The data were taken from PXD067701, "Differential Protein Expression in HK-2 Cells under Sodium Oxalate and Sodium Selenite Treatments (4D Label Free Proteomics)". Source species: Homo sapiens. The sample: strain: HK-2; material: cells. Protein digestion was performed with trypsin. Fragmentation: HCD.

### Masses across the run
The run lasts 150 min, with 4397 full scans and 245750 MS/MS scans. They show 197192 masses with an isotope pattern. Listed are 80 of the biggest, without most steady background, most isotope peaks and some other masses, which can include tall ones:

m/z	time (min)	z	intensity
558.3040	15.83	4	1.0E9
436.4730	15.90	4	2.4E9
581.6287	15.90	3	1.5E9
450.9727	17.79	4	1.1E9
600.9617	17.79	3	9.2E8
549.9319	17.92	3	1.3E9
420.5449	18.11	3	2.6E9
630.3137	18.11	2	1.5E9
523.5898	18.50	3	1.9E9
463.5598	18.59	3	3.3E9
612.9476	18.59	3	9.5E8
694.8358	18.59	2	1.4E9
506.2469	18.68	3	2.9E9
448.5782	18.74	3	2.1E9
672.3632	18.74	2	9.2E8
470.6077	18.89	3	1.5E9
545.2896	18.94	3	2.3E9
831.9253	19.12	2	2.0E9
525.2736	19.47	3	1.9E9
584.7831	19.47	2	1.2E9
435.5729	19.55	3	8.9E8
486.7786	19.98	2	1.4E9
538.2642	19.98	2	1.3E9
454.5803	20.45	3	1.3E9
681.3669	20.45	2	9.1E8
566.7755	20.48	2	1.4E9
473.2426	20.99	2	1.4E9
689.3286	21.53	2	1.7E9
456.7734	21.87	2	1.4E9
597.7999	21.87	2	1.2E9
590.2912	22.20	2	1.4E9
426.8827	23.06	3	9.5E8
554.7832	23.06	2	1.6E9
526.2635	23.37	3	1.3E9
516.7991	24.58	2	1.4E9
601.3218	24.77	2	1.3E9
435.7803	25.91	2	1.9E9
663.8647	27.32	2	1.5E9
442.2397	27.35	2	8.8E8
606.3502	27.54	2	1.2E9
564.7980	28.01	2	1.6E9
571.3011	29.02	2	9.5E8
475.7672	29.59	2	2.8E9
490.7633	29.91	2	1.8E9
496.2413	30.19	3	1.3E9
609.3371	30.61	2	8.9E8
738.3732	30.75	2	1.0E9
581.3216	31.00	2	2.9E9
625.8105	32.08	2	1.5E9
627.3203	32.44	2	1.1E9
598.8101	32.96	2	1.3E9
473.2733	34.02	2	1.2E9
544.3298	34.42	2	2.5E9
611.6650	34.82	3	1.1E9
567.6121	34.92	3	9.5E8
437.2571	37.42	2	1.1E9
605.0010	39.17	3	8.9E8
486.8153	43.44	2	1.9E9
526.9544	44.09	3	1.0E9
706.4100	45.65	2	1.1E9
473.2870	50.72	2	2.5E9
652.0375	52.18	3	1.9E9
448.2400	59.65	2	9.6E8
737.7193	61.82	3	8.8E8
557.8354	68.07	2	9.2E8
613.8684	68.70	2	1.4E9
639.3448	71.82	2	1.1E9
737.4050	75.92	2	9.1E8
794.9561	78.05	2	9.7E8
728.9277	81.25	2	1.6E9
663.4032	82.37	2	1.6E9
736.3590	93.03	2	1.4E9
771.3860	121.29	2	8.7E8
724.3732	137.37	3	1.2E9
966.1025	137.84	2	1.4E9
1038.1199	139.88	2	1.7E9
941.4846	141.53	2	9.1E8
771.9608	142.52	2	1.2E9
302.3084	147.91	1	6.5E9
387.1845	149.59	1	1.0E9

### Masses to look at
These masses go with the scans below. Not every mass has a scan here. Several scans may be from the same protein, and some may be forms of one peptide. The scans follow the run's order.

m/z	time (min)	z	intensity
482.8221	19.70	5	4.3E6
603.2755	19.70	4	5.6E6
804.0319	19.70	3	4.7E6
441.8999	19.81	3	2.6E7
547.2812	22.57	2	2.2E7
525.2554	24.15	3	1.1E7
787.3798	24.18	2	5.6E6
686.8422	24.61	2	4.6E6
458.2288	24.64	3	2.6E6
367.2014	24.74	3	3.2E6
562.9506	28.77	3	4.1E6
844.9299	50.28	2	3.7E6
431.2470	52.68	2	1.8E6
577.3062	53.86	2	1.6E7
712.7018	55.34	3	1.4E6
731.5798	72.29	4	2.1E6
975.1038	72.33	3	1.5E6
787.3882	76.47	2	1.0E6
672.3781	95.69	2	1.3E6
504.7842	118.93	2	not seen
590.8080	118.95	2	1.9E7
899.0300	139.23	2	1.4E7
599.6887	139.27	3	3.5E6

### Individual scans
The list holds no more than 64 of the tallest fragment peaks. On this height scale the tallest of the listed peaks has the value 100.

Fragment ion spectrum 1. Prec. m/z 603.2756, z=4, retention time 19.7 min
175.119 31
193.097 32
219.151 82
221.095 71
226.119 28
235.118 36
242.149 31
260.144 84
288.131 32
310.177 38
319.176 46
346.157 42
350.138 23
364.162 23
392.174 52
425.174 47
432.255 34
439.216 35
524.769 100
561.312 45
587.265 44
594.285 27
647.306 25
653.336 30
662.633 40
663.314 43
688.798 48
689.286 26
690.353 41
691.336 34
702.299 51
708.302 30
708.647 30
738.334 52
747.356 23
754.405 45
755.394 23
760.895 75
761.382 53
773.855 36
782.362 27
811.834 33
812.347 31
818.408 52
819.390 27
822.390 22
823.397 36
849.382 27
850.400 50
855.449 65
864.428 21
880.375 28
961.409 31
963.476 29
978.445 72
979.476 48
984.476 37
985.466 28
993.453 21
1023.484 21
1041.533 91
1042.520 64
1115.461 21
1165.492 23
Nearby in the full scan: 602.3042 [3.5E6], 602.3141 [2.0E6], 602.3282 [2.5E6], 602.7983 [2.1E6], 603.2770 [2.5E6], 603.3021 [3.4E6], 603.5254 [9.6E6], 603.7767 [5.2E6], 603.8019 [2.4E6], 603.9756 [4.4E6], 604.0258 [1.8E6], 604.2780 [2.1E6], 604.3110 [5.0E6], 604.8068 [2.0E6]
Peak labels: 175.119 y1, 319.176 y3, 432.255 y4, 561.312 y5, 690.353 y6, 818.408 y7, 978.445 y8, 688.798 y11^2, 738.334 y12^2, 880.375 y14^2, 587.265 y14^3, 993.453 y16^2, 662.633 y16^3, 708.302 y17^3, 288.131 b2, 961.409 y8-NH3, 260.144 a2, 346.157 int. HPE-H2O, 364.162 int. HPE
Possible sequences:
- TWHPEHFVC(+57.02)THC(+57.02)QEEIGSR: 0.99
From: Paxillin (PXN, P49023)

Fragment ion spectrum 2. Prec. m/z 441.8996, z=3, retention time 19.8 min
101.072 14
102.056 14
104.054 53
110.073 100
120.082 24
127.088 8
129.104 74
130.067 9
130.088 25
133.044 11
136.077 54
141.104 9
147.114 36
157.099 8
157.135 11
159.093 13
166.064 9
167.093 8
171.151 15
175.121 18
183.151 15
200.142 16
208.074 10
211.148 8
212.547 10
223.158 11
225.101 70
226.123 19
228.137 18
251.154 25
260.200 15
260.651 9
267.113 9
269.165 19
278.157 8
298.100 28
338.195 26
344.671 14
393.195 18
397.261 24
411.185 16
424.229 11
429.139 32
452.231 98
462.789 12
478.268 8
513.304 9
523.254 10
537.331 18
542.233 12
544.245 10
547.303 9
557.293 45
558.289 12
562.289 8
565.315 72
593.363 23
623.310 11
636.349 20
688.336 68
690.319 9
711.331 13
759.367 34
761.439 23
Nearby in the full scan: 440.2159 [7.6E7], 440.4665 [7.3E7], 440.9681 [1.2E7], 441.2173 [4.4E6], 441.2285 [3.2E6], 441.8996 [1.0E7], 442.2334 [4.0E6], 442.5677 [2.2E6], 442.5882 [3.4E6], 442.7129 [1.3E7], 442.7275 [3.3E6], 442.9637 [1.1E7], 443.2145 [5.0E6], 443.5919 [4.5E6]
Peak labels: 147.114 y1, 260.200 y2, 397.261 y3, 557.293 y4, 688.336 y5, 344.671 y5^2, 759.367 y6, 225.101 b2, 452.231 b4, 565.315 b5, 636.349 b6, 129.104 y1-H2O, 130.088 y1-NH3, 547.303 b5-H2O, 200.142 int. LN-CO, 223.158 int. HL-CO, 228.137 int. LN, 251.154 int. HL, 298.100 int. C(+57.02)H, 411.185 int. C(+57.02)HL, 429.139 int. MC(+57.02)H, 104.054 immonium M, 110.073 immonium H, 133.044 immonium C(cam)
Possible sequences:
- SHLNLAMC(+57.02)HLK: 0.99
From: Peptidyl-prolyl cis-trans isomerase FKBP4 (FKBP4, Q02790)

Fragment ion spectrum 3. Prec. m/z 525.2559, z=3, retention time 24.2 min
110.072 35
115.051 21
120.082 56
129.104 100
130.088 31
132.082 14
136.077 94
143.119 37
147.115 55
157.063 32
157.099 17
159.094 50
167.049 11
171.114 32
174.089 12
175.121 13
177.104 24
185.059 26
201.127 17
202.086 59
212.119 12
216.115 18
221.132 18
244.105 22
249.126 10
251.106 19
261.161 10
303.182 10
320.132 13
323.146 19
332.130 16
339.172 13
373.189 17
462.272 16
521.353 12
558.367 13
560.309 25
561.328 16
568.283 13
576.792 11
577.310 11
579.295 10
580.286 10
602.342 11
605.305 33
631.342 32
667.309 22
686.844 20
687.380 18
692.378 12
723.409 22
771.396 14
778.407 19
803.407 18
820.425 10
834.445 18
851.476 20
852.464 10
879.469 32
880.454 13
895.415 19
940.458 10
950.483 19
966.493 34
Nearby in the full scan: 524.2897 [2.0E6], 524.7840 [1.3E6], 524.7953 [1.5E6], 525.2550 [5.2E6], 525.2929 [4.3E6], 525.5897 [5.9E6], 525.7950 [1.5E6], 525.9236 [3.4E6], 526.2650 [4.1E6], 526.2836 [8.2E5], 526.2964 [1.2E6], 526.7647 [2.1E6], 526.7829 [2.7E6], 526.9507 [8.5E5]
Peak labels: 147.115 y1, 521.353 y4, 723.409 y6, 851.476 y7, 966.493 y8, 576.792 y9^2, 605.305 y10^2, 686.844 y11^2, 202.086 b2, 129.104 y1-H2O, 130.088 y1-NH3, 834.445 y7-NH3, 568.283 y9-NH3^2, 185.059 b2-NH3, 174.089 a2, 120.082 immonium F, 136.077 immonium Y, 159.094 immonium W
Possible sequences:
- SNYGWDQSDKFVK: 0.99
From: Calcyclin-binding protein (CACYBP, Q9HB71)

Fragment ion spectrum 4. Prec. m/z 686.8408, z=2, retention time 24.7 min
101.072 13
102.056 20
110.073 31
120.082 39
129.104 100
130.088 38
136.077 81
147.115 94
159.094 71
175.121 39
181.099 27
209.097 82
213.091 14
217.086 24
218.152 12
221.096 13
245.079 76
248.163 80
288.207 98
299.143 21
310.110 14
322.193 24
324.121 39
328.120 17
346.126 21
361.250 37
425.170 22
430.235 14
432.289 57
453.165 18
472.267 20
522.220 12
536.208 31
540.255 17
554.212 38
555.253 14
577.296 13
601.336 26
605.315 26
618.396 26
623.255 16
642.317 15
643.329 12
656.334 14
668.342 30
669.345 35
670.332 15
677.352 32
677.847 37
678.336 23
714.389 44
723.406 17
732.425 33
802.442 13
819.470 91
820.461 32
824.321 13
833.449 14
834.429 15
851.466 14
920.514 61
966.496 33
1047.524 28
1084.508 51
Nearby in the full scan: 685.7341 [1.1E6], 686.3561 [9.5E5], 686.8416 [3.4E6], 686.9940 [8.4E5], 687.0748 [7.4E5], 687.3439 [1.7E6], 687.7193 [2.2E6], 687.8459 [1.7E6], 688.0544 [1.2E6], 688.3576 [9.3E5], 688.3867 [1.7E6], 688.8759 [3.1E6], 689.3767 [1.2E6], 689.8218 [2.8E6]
Against scan 3, the neutral mass is about 201.08 Da lighter. Recurring here: that scan's y1, y6, y7 and y8.
Peak labels: 147.115 y1, 723.406 y6, 851.466 y7, 966.496 y8, 221.096 b2, 129.104 y1-H2O, 130.088 y1-NH3, 833.449 y7-H2O, 834.429 y7-NH3, 555.253 b9-H2O^2, 101.072 immonium Q, 120.082 immonium F, 136.077 immonium Y, 159.094 immonium W
Possible sequences:
- YGWDQSDKFVK: 0.85
From: Calcyclin-binding protein (CACYBP, Q9HB71)

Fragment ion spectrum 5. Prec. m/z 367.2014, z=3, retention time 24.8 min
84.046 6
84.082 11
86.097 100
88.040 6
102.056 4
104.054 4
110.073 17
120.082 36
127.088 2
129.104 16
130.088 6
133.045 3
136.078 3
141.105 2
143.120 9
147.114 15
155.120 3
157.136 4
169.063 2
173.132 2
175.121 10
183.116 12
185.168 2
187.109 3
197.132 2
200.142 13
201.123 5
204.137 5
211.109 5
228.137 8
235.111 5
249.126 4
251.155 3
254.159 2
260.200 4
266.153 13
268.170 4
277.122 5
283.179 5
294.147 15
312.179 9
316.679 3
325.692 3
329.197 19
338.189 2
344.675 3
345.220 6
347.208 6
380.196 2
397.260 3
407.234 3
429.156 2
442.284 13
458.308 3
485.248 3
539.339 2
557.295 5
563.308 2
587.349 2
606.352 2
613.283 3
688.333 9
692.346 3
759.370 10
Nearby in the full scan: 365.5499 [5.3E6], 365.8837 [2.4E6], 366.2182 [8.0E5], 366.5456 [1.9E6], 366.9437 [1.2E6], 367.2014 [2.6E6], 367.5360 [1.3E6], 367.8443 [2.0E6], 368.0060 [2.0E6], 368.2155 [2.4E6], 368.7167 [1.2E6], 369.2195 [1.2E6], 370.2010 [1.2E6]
Compared with scan 2, this peptide measures about 224.09 Da lighter. Shared peaks include that scan's y1, y2, y3, y4, y5, y5^2 and y6. Shifted by that mass: scan 2's b4 to 228.137 (b2 here).
Peak labels: 147.114 y1, 260.200 y2, 397.260 y3, 557.295 y4, 688.333 y5, 344.675 y5^2, 759.370 y6, 228.137 b2, 129.104 y1-H2O, 130.088 y1-NH3, 211.109 b2-NH3, 200.142 a2, 251.155 int. HL, 84.082 immonium K-NH3, 86.097 immonium L/I, 104.054 immonium M, 110.073 immonium H, 133.045 immonium C(cam)
Possible sequences:
- LNLAMC(+57.02)HLK: 0.99
From: Peptidyl-prolyl cis-trans isomerase FKBP4 (FKBP4, Q02790)

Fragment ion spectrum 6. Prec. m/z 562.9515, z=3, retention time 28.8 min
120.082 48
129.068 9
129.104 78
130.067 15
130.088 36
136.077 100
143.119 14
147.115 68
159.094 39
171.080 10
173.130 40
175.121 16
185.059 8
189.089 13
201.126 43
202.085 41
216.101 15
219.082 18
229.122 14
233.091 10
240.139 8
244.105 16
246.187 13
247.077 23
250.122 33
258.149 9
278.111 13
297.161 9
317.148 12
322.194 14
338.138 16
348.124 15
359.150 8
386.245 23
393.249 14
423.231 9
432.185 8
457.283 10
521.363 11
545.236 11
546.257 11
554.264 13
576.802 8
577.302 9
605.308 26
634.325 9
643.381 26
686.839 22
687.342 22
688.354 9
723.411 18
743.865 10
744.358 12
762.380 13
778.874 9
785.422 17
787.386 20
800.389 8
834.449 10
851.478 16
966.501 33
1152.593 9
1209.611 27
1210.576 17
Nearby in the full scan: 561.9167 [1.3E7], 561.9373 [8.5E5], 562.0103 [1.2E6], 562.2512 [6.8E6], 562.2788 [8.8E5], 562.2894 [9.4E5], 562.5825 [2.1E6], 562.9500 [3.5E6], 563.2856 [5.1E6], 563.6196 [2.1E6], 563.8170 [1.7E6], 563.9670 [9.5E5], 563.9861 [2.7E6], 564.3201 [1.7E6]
Compared with scan 3, the neutral mass is about 113.09 Da heavier. Shared peaks include that scan's y1, y6, y7, y8, y9^2, y10^2 and y11^2.
Peak labels: 147.115 y1, 246.187 y2, 393.249 y3, 723.411 y6, 851.478 y7, 966.501 y8, 1152.593 y9, 576.802 y9^2, 1209.611 y10, 605.308 y10^2, 686.839 y11^2, 743.865 y12^2, 787.386 y13^2, 201.126 b2, 129.104 y1-H2O, 130.088 y1-NH3, 834.449 y7-NH3, 778.874 y13-NH3^2, 297.161 b3-H2O, 173.130 a2, 202.085 int. SN, 216.101 int. QS, 120.082 immonium F, 136.077 immonium Y, 159.094 immonium W, 577.302 y9^2 iso1, 687.342 y11^2 iso1
Possible sequences:
- ISNYGWDQSDKFVK: 0.99
From: Calcyclin-binding protein (CACYBP, Q9HB71)

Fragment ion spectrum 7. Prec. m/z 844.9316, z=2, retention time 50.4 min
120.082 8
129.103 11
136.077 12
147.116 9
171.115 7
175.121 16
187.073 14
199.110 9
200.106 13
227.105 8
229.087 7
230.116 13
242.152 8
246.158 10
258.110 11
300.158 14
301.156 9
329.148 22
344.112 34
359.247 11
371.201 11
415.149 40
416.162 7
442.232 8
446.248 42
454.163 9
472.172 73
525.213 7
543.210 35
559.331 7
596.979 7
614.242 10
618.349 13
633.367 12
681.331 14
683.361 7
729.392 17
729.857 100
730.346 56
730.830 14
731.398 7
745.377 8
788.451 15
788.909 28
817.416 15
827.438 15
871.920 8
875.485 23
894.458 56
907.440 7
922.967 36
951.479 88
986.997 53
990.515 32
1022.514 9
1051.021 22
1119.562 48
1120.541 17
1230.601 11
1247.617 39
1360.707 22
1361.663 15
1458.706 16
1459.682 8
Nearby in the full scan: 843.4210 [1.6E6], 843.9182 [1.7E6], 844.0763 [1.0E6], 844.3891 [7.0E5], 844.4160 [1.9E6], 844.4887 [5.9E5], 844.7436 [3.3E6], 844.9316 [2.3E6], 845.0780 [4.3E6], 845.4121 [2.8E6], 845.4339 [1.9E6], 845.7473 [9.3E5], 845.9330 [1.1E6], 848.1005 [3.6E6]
Peak labels: 175.121 y1, 246.158 y2, 359.247 y3, 618.349 y5, 788.451 y7, 875.485 y8, 990.515 y9, 1119.562 y10, 1247.617 y11, 1360.707 y12, 745.377 y13^2, 200.106 b3, 329.148 b4, 442.232 b5, 1230.601 y11-NH3, 681.331 b7-H2O, 301.156 a4, 258.110 int. AGE, 300.158 int. GEL
Possible sequences:
- AAGELQEDSGLC(+57.02)VLAR: 0.99
From: EF-hand domain-containing protein D2 (EFHD2, Q96C19)

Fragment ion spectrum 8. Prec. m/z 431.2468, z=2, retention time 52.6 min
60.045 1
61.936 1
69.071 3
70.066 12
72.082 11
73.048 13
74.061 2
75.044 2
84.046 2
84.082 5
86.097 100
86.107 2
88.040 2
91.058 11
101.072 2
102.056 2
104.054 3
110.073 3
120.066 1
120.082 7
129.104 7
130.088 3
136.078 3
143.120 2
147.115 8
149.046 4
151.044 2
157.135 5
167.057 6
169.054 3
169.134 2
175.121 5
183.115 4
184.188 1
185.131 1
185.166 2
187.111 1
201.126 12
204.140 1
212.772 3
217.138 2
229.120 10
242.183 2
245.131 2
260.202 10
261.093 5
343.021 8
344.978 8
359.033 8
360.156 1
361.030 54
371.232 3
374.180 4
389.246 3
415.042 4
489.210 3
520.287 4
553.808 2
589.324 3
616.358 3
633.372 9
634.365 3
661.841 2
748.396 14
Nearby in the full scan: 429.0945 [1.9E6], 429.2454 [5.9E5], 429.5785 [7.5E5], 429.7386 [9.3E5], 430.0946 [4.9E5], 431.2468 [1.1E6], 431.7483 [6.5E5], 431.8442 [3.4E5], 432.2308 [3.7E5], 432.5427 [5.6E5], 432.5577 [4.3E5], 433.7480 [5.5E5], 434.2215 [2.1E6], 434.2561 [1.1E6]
Peak labels: 147.115 y1, 260.202 y2, 389.246 y3, 520.287 y4, 633.372 y5, 748.396 y6, 229.120 b2, 129.104 y1-H2O, 130.088 y1-NH3, 371.232 y3-H2O, 201.126 a2, 261.093 int. ME, 374.180 int. LME, 489.210 int. DLME, 84.046 immonium E-H2O, 84.082 immonium K-NH3, 86.097 immonium L/I, 88.040 immonium D, 102.056 immonium E, 104.054 immonium M
Possible sequences:
- IDLMELK: 0.60
- LDIMEIK: 0.40
From: EF-hand domain-containing protein D2 (EFHD2, Q96C19) (or a close relative)

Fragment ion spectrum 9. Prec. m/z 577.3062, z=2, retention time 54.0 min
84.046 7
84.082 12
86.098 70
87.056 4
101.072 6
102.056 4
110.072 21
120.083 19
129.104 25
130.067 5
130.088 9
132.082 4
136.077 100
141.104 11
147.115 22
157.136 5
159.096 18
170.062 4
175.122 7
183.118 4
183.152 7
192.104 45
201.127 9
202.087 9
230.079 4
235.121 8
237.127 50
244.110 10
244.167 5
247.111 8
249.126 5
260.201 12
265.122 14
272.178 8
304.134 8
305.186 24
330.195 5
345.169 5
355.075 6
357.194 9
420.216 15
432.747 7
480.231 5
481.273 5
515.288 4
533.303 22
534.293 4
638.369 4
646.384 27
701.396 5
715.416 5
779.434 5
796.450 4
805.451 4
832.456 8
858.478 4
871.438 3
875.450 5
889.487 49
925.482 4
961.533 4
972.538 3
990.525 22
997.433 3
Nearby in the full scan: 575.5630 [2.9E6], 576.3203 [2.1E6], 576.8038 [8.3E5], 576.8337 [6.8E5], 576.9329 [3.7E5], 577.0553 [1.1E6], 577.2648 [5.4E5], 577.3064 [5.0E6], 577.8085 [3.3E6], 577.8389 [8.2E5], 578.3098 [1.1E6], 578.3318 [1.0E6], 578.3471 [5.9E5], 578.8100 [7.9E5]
Peak labels: 147.115 y1, 305.186 y3, 420.216 y4, 533.303 y5, 646.384 y6, 832.456 y7, 889.487 y8, 990.525 y9, 265.122 b2, 129.104 y1-H2O, 130.088 y1-NH3, 515.288 y5-H2O, 972.538 y9-H2O, 247.111 b2-H2O, 304.134 b3-H2O, 237.127 a2, 244.110 int. GW, 84.082 immonium K-NH3, 86.098 immonium L/I, 136.077 immonium Y, 159.096 immonium W
Possible sequences:
- YTGWLLDGTK: 0.99
From: Peptidyl-prolyl cis-trans isomerase FKBP4 (FKBP4, Q02790)

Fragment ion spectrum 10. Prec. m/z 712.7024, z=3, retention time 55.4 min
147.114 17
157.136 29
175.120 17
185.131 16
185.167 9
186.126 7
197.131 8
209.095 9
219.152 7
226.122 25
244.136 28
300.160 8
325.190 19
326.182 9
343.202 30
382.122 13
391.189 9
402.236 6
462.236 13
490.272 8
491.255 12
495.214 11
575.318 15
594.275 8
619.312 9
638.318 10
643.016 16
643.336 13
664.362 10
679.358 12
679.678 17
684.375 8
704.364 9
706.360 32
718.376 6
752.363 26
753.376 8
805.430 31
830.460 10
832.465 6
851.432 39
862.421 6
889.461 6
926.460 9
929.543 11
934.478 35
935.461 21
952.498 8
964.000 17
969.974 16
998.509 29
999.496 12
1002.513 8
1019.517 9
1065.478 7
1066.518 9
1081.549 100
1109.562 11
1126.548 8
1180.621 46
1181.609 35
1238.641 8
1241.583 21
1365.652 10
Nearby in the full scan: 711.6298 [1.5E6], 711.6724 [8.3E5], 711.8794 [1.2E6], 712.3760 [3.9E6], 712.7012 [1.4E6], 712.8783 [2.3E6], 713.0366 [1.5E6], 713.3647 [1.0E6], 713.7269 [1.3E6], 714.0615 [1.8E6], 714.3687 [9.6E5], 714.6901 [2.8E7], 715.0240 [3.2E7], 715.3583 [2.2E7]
Peak labels: 147.114 y1, 491.255 y4, 1238.641 y11, 1002.513 y17-H2O^2, 1081.549 b9-NH3
Possible sequences:
- NLLYQEHSISSIYPESQK: 0.60
From: Serine/threonine-protein kinase WNK3 (WNK3, Q9BYP7), if the peptide is right

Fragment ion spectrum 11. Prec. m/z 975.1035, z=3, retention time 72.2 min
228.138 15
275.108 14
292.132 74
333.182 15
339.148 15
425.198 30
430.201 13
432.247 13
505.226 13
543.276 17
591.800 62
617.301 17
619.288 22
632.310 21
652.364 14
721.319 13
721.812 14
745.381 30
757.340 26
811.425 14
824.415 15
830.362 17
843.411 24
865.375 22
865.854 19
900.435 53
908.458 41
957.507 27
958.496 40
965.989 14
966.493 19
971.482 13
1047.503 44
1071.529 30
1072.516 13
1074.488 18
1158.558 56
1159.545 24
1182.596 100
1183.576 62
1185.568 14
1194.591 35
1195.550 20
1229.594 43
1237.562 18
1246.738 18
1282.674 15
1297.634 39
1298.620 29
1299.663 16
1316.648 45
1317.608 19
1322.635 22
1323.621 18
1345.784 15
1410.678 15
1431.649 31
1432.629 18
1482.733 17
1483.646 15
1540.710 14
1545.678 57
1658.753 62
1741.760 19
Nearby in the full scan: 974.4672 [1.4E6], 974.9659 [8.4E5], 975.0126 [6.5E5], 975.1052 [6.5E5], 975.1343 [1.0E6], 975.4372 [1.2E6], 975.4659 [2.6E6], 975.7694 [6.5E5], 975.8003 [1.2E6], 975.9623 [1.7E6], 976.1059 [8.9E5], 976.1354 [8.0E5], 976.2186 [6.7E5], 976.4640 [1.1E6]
Peak labels: 843.411 y7, 900.435 y8, 1047.503 y9, 1322.635 y12, 425.198 b3, 721.319 b11^2
Possible sequences:
- TWHPEHFFC(+57.02)AQC(+57.02)GAFFGPEGFHEK: 0.90
From: Paxillin (PXN, P49023)

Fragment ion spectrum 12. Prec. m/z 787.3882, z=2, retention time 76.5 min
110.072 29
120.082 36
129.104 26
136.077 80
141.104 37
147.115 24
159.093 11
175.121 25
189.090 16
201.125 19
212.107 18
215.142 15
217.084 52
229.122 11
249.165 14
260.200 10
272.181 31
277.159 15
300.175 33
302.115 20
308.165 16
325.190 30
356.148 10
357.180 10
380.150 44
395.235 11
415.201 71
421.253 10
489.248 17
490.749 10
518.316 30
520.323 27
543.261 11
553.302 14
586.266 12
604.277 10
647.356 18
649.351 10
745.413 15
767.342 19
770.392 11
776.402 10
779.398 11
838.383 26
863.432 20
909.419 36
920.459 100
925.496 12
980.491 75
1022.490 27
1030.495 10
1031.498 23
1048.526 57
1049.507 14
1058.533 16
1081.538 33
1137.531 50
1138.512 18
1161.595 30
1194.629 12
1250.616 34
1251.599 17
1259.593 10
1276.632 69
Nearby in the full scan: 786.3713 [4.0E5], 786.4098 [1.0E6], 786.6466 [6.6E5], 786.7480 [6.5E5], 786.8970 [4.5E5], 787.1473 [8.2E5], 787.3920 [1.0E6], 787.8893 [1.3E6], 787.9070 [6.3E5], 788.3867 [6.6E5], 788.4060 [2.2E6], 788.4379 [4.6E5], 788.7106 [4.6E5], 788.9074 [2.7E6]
Peak labels: 147.115 y1, 395.235 y3, 980.491 y8, 490.749 y8^2, 1081.538 y9, 1194.629 y10, 217.084 b2, 380.150 b3, 129.104 y1-H2O, 277.159 y2-NH3, 189.090 a2, 356.148 int. PEE, 586.266 int. PEEMV, 120.082 immonium F, 136.077 immonium Y
Possible sequences:
- SEYLTPEEMVTFK: 0.99
From: U4/U6.U5 tri-snRNP-associated protein 1 (SART1, O43290)

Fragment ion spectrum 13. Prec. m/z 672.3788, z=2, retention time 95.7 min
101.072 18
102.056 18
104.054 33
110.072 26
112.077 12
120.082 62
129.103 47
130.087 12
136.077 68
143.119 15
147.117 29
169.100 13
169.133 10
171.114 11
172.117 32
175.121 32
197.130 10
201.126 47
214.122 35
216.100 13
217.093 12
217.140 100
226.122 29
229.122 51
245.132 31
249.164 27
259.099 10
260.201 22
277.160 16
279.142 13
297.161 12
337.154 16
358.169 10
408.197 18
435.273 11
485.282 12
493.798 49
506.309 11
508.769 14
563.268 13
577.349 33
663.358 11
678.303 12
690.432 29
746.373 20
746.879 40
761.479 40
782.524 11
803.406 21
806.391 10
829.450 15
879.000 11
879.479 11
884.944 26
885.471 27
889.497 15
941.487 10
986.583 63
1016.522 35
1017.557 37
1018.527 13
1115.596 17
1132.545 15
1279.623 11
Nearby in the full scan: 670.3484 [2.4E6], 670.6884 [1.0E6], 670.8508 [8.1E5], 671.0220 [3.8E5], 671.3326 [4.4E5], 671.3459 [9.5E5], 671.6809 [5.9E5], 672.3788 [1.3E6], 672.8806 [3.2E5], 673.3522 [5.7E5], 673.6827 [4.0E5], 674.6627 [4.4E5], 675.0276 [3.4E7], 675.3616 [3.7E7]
Peak labels: 175.121 y1, 435.273 y3, 506.309 y4, 577.349 y5, 690.432 y6, 761.479 y7, 986.583 y9, 493.798 y9^2, 229.122 b2, 485.282 y9-NH3^2, 201.126 a2, 663.358 precursor-H2O^2, 101.072 immonium Q, 102.056 immonium E, 120.082 immonium F
Possible sequences:
- VEEPQALAAFLR: 0.99
From: Glutamate-rich WD repeat-containing protein 1 (GRWD1, Q9BQ67)

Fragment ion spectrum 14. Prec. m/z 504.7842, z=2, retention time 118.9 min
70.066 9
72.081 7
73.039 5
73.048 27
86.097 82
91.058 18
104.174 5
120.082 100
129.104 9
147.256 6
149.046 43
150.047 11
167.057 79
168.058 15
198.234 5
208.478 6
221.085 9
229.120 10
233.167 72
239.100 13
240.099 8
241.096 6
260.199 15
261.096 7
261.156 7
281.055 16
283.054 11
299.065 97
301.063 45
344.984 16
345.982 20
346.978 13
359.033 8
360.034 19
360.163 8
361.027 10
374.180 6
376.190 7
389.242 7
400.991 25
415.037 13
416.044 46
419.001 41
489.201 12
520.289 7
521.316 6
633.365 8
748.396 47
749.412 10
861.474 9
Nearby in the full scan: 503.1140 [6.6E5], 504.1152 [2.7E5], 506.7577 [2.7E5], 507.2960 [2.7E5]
Peak labels: 260.199 y2, 389.242 y3, 520.289 y4, 633.365 y5, 748.396 y6, 861.474 y7, 261.156 b2, 376.190 b3, 129.104 y1-H2O, 233.167 a2, 360.163 int. DLM, 374.180 int. LME, 489.201 int. DLME, 86.097 immonium L/I, 120.082 immonium F
Possible sequences:
- FIDLMELK: 0.55
- FLDIMEIK: 0.35
From: EF-hand domain-containing protein D2 (EFHD2, Q96C19) (or a close relative)

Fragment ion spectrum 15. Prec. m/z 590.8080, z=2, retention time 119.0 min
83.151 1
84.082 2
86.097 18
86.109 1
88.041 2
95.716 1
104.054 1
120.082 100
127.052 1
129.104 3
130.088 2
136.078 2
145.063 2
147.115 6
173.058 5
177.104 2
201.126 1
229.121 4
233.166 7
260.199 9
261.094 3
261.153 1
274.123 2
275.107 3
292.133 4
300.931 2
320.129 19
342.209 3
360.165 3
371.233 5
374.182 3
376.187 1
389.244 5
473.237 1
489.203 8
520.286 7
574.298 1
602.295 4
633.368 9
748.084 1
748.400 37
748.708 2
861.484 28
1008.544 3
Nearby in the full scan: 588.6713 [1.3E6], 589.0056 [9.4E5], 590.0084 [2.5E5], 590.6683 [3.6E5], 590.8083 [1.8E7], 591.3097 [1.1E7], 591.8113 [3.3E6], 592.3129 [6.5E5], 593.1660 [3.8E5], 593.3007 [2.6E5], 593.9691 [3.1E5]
Peak labels: 147.115 y1, 260.199 y2, 389.244 y3, 520.286 y4, 633.368 y5, 748.400 y6, 861.484 y7, 173.058 b2, 320.129 b3, 129.104 y1-H2O, 130.088 y1-NH3, 371.233 y3-H2O, 88.041 a1, 145.063 a2, 292.133 a3, 201.126 int. ID-CO, 229.121 int. ID, 261.094 int. ME, 342.209 int. IDL, 360.165 int. DLM, 374.182 int. LME, 84.082 immonium K-NH3, 86.097 immonium L/I, 104.054 immonium M, 120.082 immonium F
Possible sequences:
- DGFIDLMELK: 0.99
From: EF-hand domain-containing protein D2 (EFHD2, Q96C19) (or a close relative)

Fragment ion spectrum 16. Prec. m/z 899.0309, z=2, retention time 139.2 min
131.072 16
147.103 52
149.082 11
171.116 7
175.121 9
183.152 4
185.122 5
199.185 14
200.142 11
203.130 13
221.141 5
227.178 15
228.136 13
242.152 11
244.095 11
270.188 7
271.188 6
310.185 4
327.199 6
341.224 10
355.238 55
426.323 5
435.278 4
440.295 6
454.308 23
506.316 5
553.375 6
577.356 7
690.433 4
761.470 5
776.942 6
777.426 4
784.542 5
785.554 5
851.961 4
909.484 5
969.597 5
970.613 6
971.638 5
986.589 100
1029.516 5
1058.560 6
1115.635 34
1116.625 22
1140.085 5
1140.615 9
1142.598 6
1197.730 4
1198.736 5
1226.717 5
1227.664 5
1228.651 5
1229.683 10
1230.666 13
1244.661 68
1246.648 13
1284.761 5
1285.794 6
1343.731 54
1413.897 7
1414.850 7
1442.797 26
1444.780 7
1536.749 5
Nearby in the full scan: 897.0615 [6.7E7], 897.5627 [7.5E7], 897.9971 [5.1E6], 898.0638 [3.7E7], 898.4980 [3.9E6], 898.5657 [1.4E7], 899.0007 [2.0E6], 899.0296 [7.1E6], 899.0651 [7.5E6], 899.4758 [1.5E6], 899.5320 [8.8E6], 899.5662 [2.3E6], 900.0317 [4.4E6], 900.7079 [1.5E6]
Relative to scan 13, this peptide measures about 453.30 Da heavier. Recurring here: scan 13's y1, y3, y4, y5, y6, y7 and y9.
Peak labels: 175.121 y1, 435.278 y3, 506.316 y4, 577.356 y5, 690.433 y6, 761.470 y7, 986.589 y9, 1115.635 y10, 1244.661 y11, 1343.731 y12, 1442.797 y13, 227.178 b2, 355.238 b3, 454.308 b4, 553.375 b5, 1227.664 y11-NH3, 776.942 y14-H2O^2, 777.426 y14-NH3^2, 199.185 a2, 200.142 int. QV-CO, 228.136 int. QV, 242.152 int. LQ, 341.224 int. LQV
Possible sequences:
- LLQVVEEPQALAAFLR: 0.99
From: Glutamate-rich WD repeat-containing protein 1 (GRWD1, Q9BQ67)

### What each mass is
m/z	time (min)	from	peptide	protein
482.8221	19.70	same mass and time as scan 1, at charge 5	TWHPEHFVC(+57.02)THC(+57.02)QEEIGSR	PXN
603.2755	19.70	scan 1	TWHPEHFVC(+57.02)THC(+57.02)QEEIGSR	PXN
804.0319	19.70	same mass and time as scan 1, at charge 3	TWHPEHFVC(+57.02)THC(+57.02)QEEIGSR	PXN
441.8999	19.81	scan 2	SHLNLAMC(+57.02)HLK	FKBP4
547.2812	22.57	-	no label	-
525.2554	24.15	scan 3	SNYGWDQSDKFVK	CACYBP
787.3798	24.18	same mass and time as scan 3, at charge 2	SNYGWDQSDKFVK	CACYBP
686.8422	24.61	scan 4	YGWDQSDKFVK	CACYBP
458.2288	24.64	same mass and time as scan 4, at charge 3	YGWDQSDKFVK	CACYBP
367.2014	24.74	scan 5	LNLAMC(+57.02)HLK	FKBP4
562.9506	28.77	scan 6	ISNYGWDQSDKFVK	CACYBP
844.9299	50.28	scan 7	AAGELQEDSGLC(+57.02)VLAR	EFHD2
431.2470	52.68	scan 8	IDLMELK (I or L uncertain)	EFHD2 (or a close relative)
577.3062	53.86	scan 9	YTGWLLDGTK	FKBP4
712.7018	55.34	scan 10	NLLYQEHSISSIYPESQK (uncertain)	WNK3, if the peptide is right
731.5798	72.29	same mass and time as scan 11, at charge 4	TWHPEHFFC(+57.02)AQC(+57.02)GAFFGPEGFHEK	PXN
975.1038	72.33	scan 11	TWHPEHFFC(+57.02)AQC(+57.02)GAFFGPEGFHEK	PXN
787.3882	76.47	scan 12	SEYLTPEEMVTFK	SART1
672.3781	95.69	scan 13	VEEPQALAAFLR	GRWD1
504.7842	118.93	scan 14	FIDLMELK (I or L uncertain)	EFHD2 (or a close relative)
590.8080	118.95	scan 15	DGFIDLMELK	EFHD2 (or a close relative)
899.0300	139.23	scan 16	LLQVVEEPQALAAFLR	GRWD1
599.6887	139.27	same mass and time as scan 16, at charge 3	LLQVVEEPQALAAFLR	GRWD1

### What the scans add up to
- Scans 1 and 11: 2 peptides of Paxillin (PXN, P49023). These scans cover residues 376-394 and 435-458 of its 591 residues.
- Scans 2, 5 and 9: 3 peptides of Peptidyl-prolyl cis-trans isomerase FKBP4 (FKBP4, Q02790). These scans cover residues 57-66 and 321-331 of its 459 residues.
- Scans 3, 4 and 6: 3 peptides of Calcyclin-binding protein (CACYBP, Q9HB71). These scans cover residues 75-88 of its 228 residues.
- Scans 7, 8, 14 and 15: 4 peptides of EF-hand domain-containing protein D2 (EFHD2, Q96C19). These scans cover residues 109-118 and 161-176 of its 240 residues. 3 of the peptides could also come from a close relative.
- Scans 13 and 16: 2 peptides of Glutamate-rich WD repeat-containing protein 1 (GRWD1, Q9BQ67). These scans cover residues 183-198 of its 446 residues.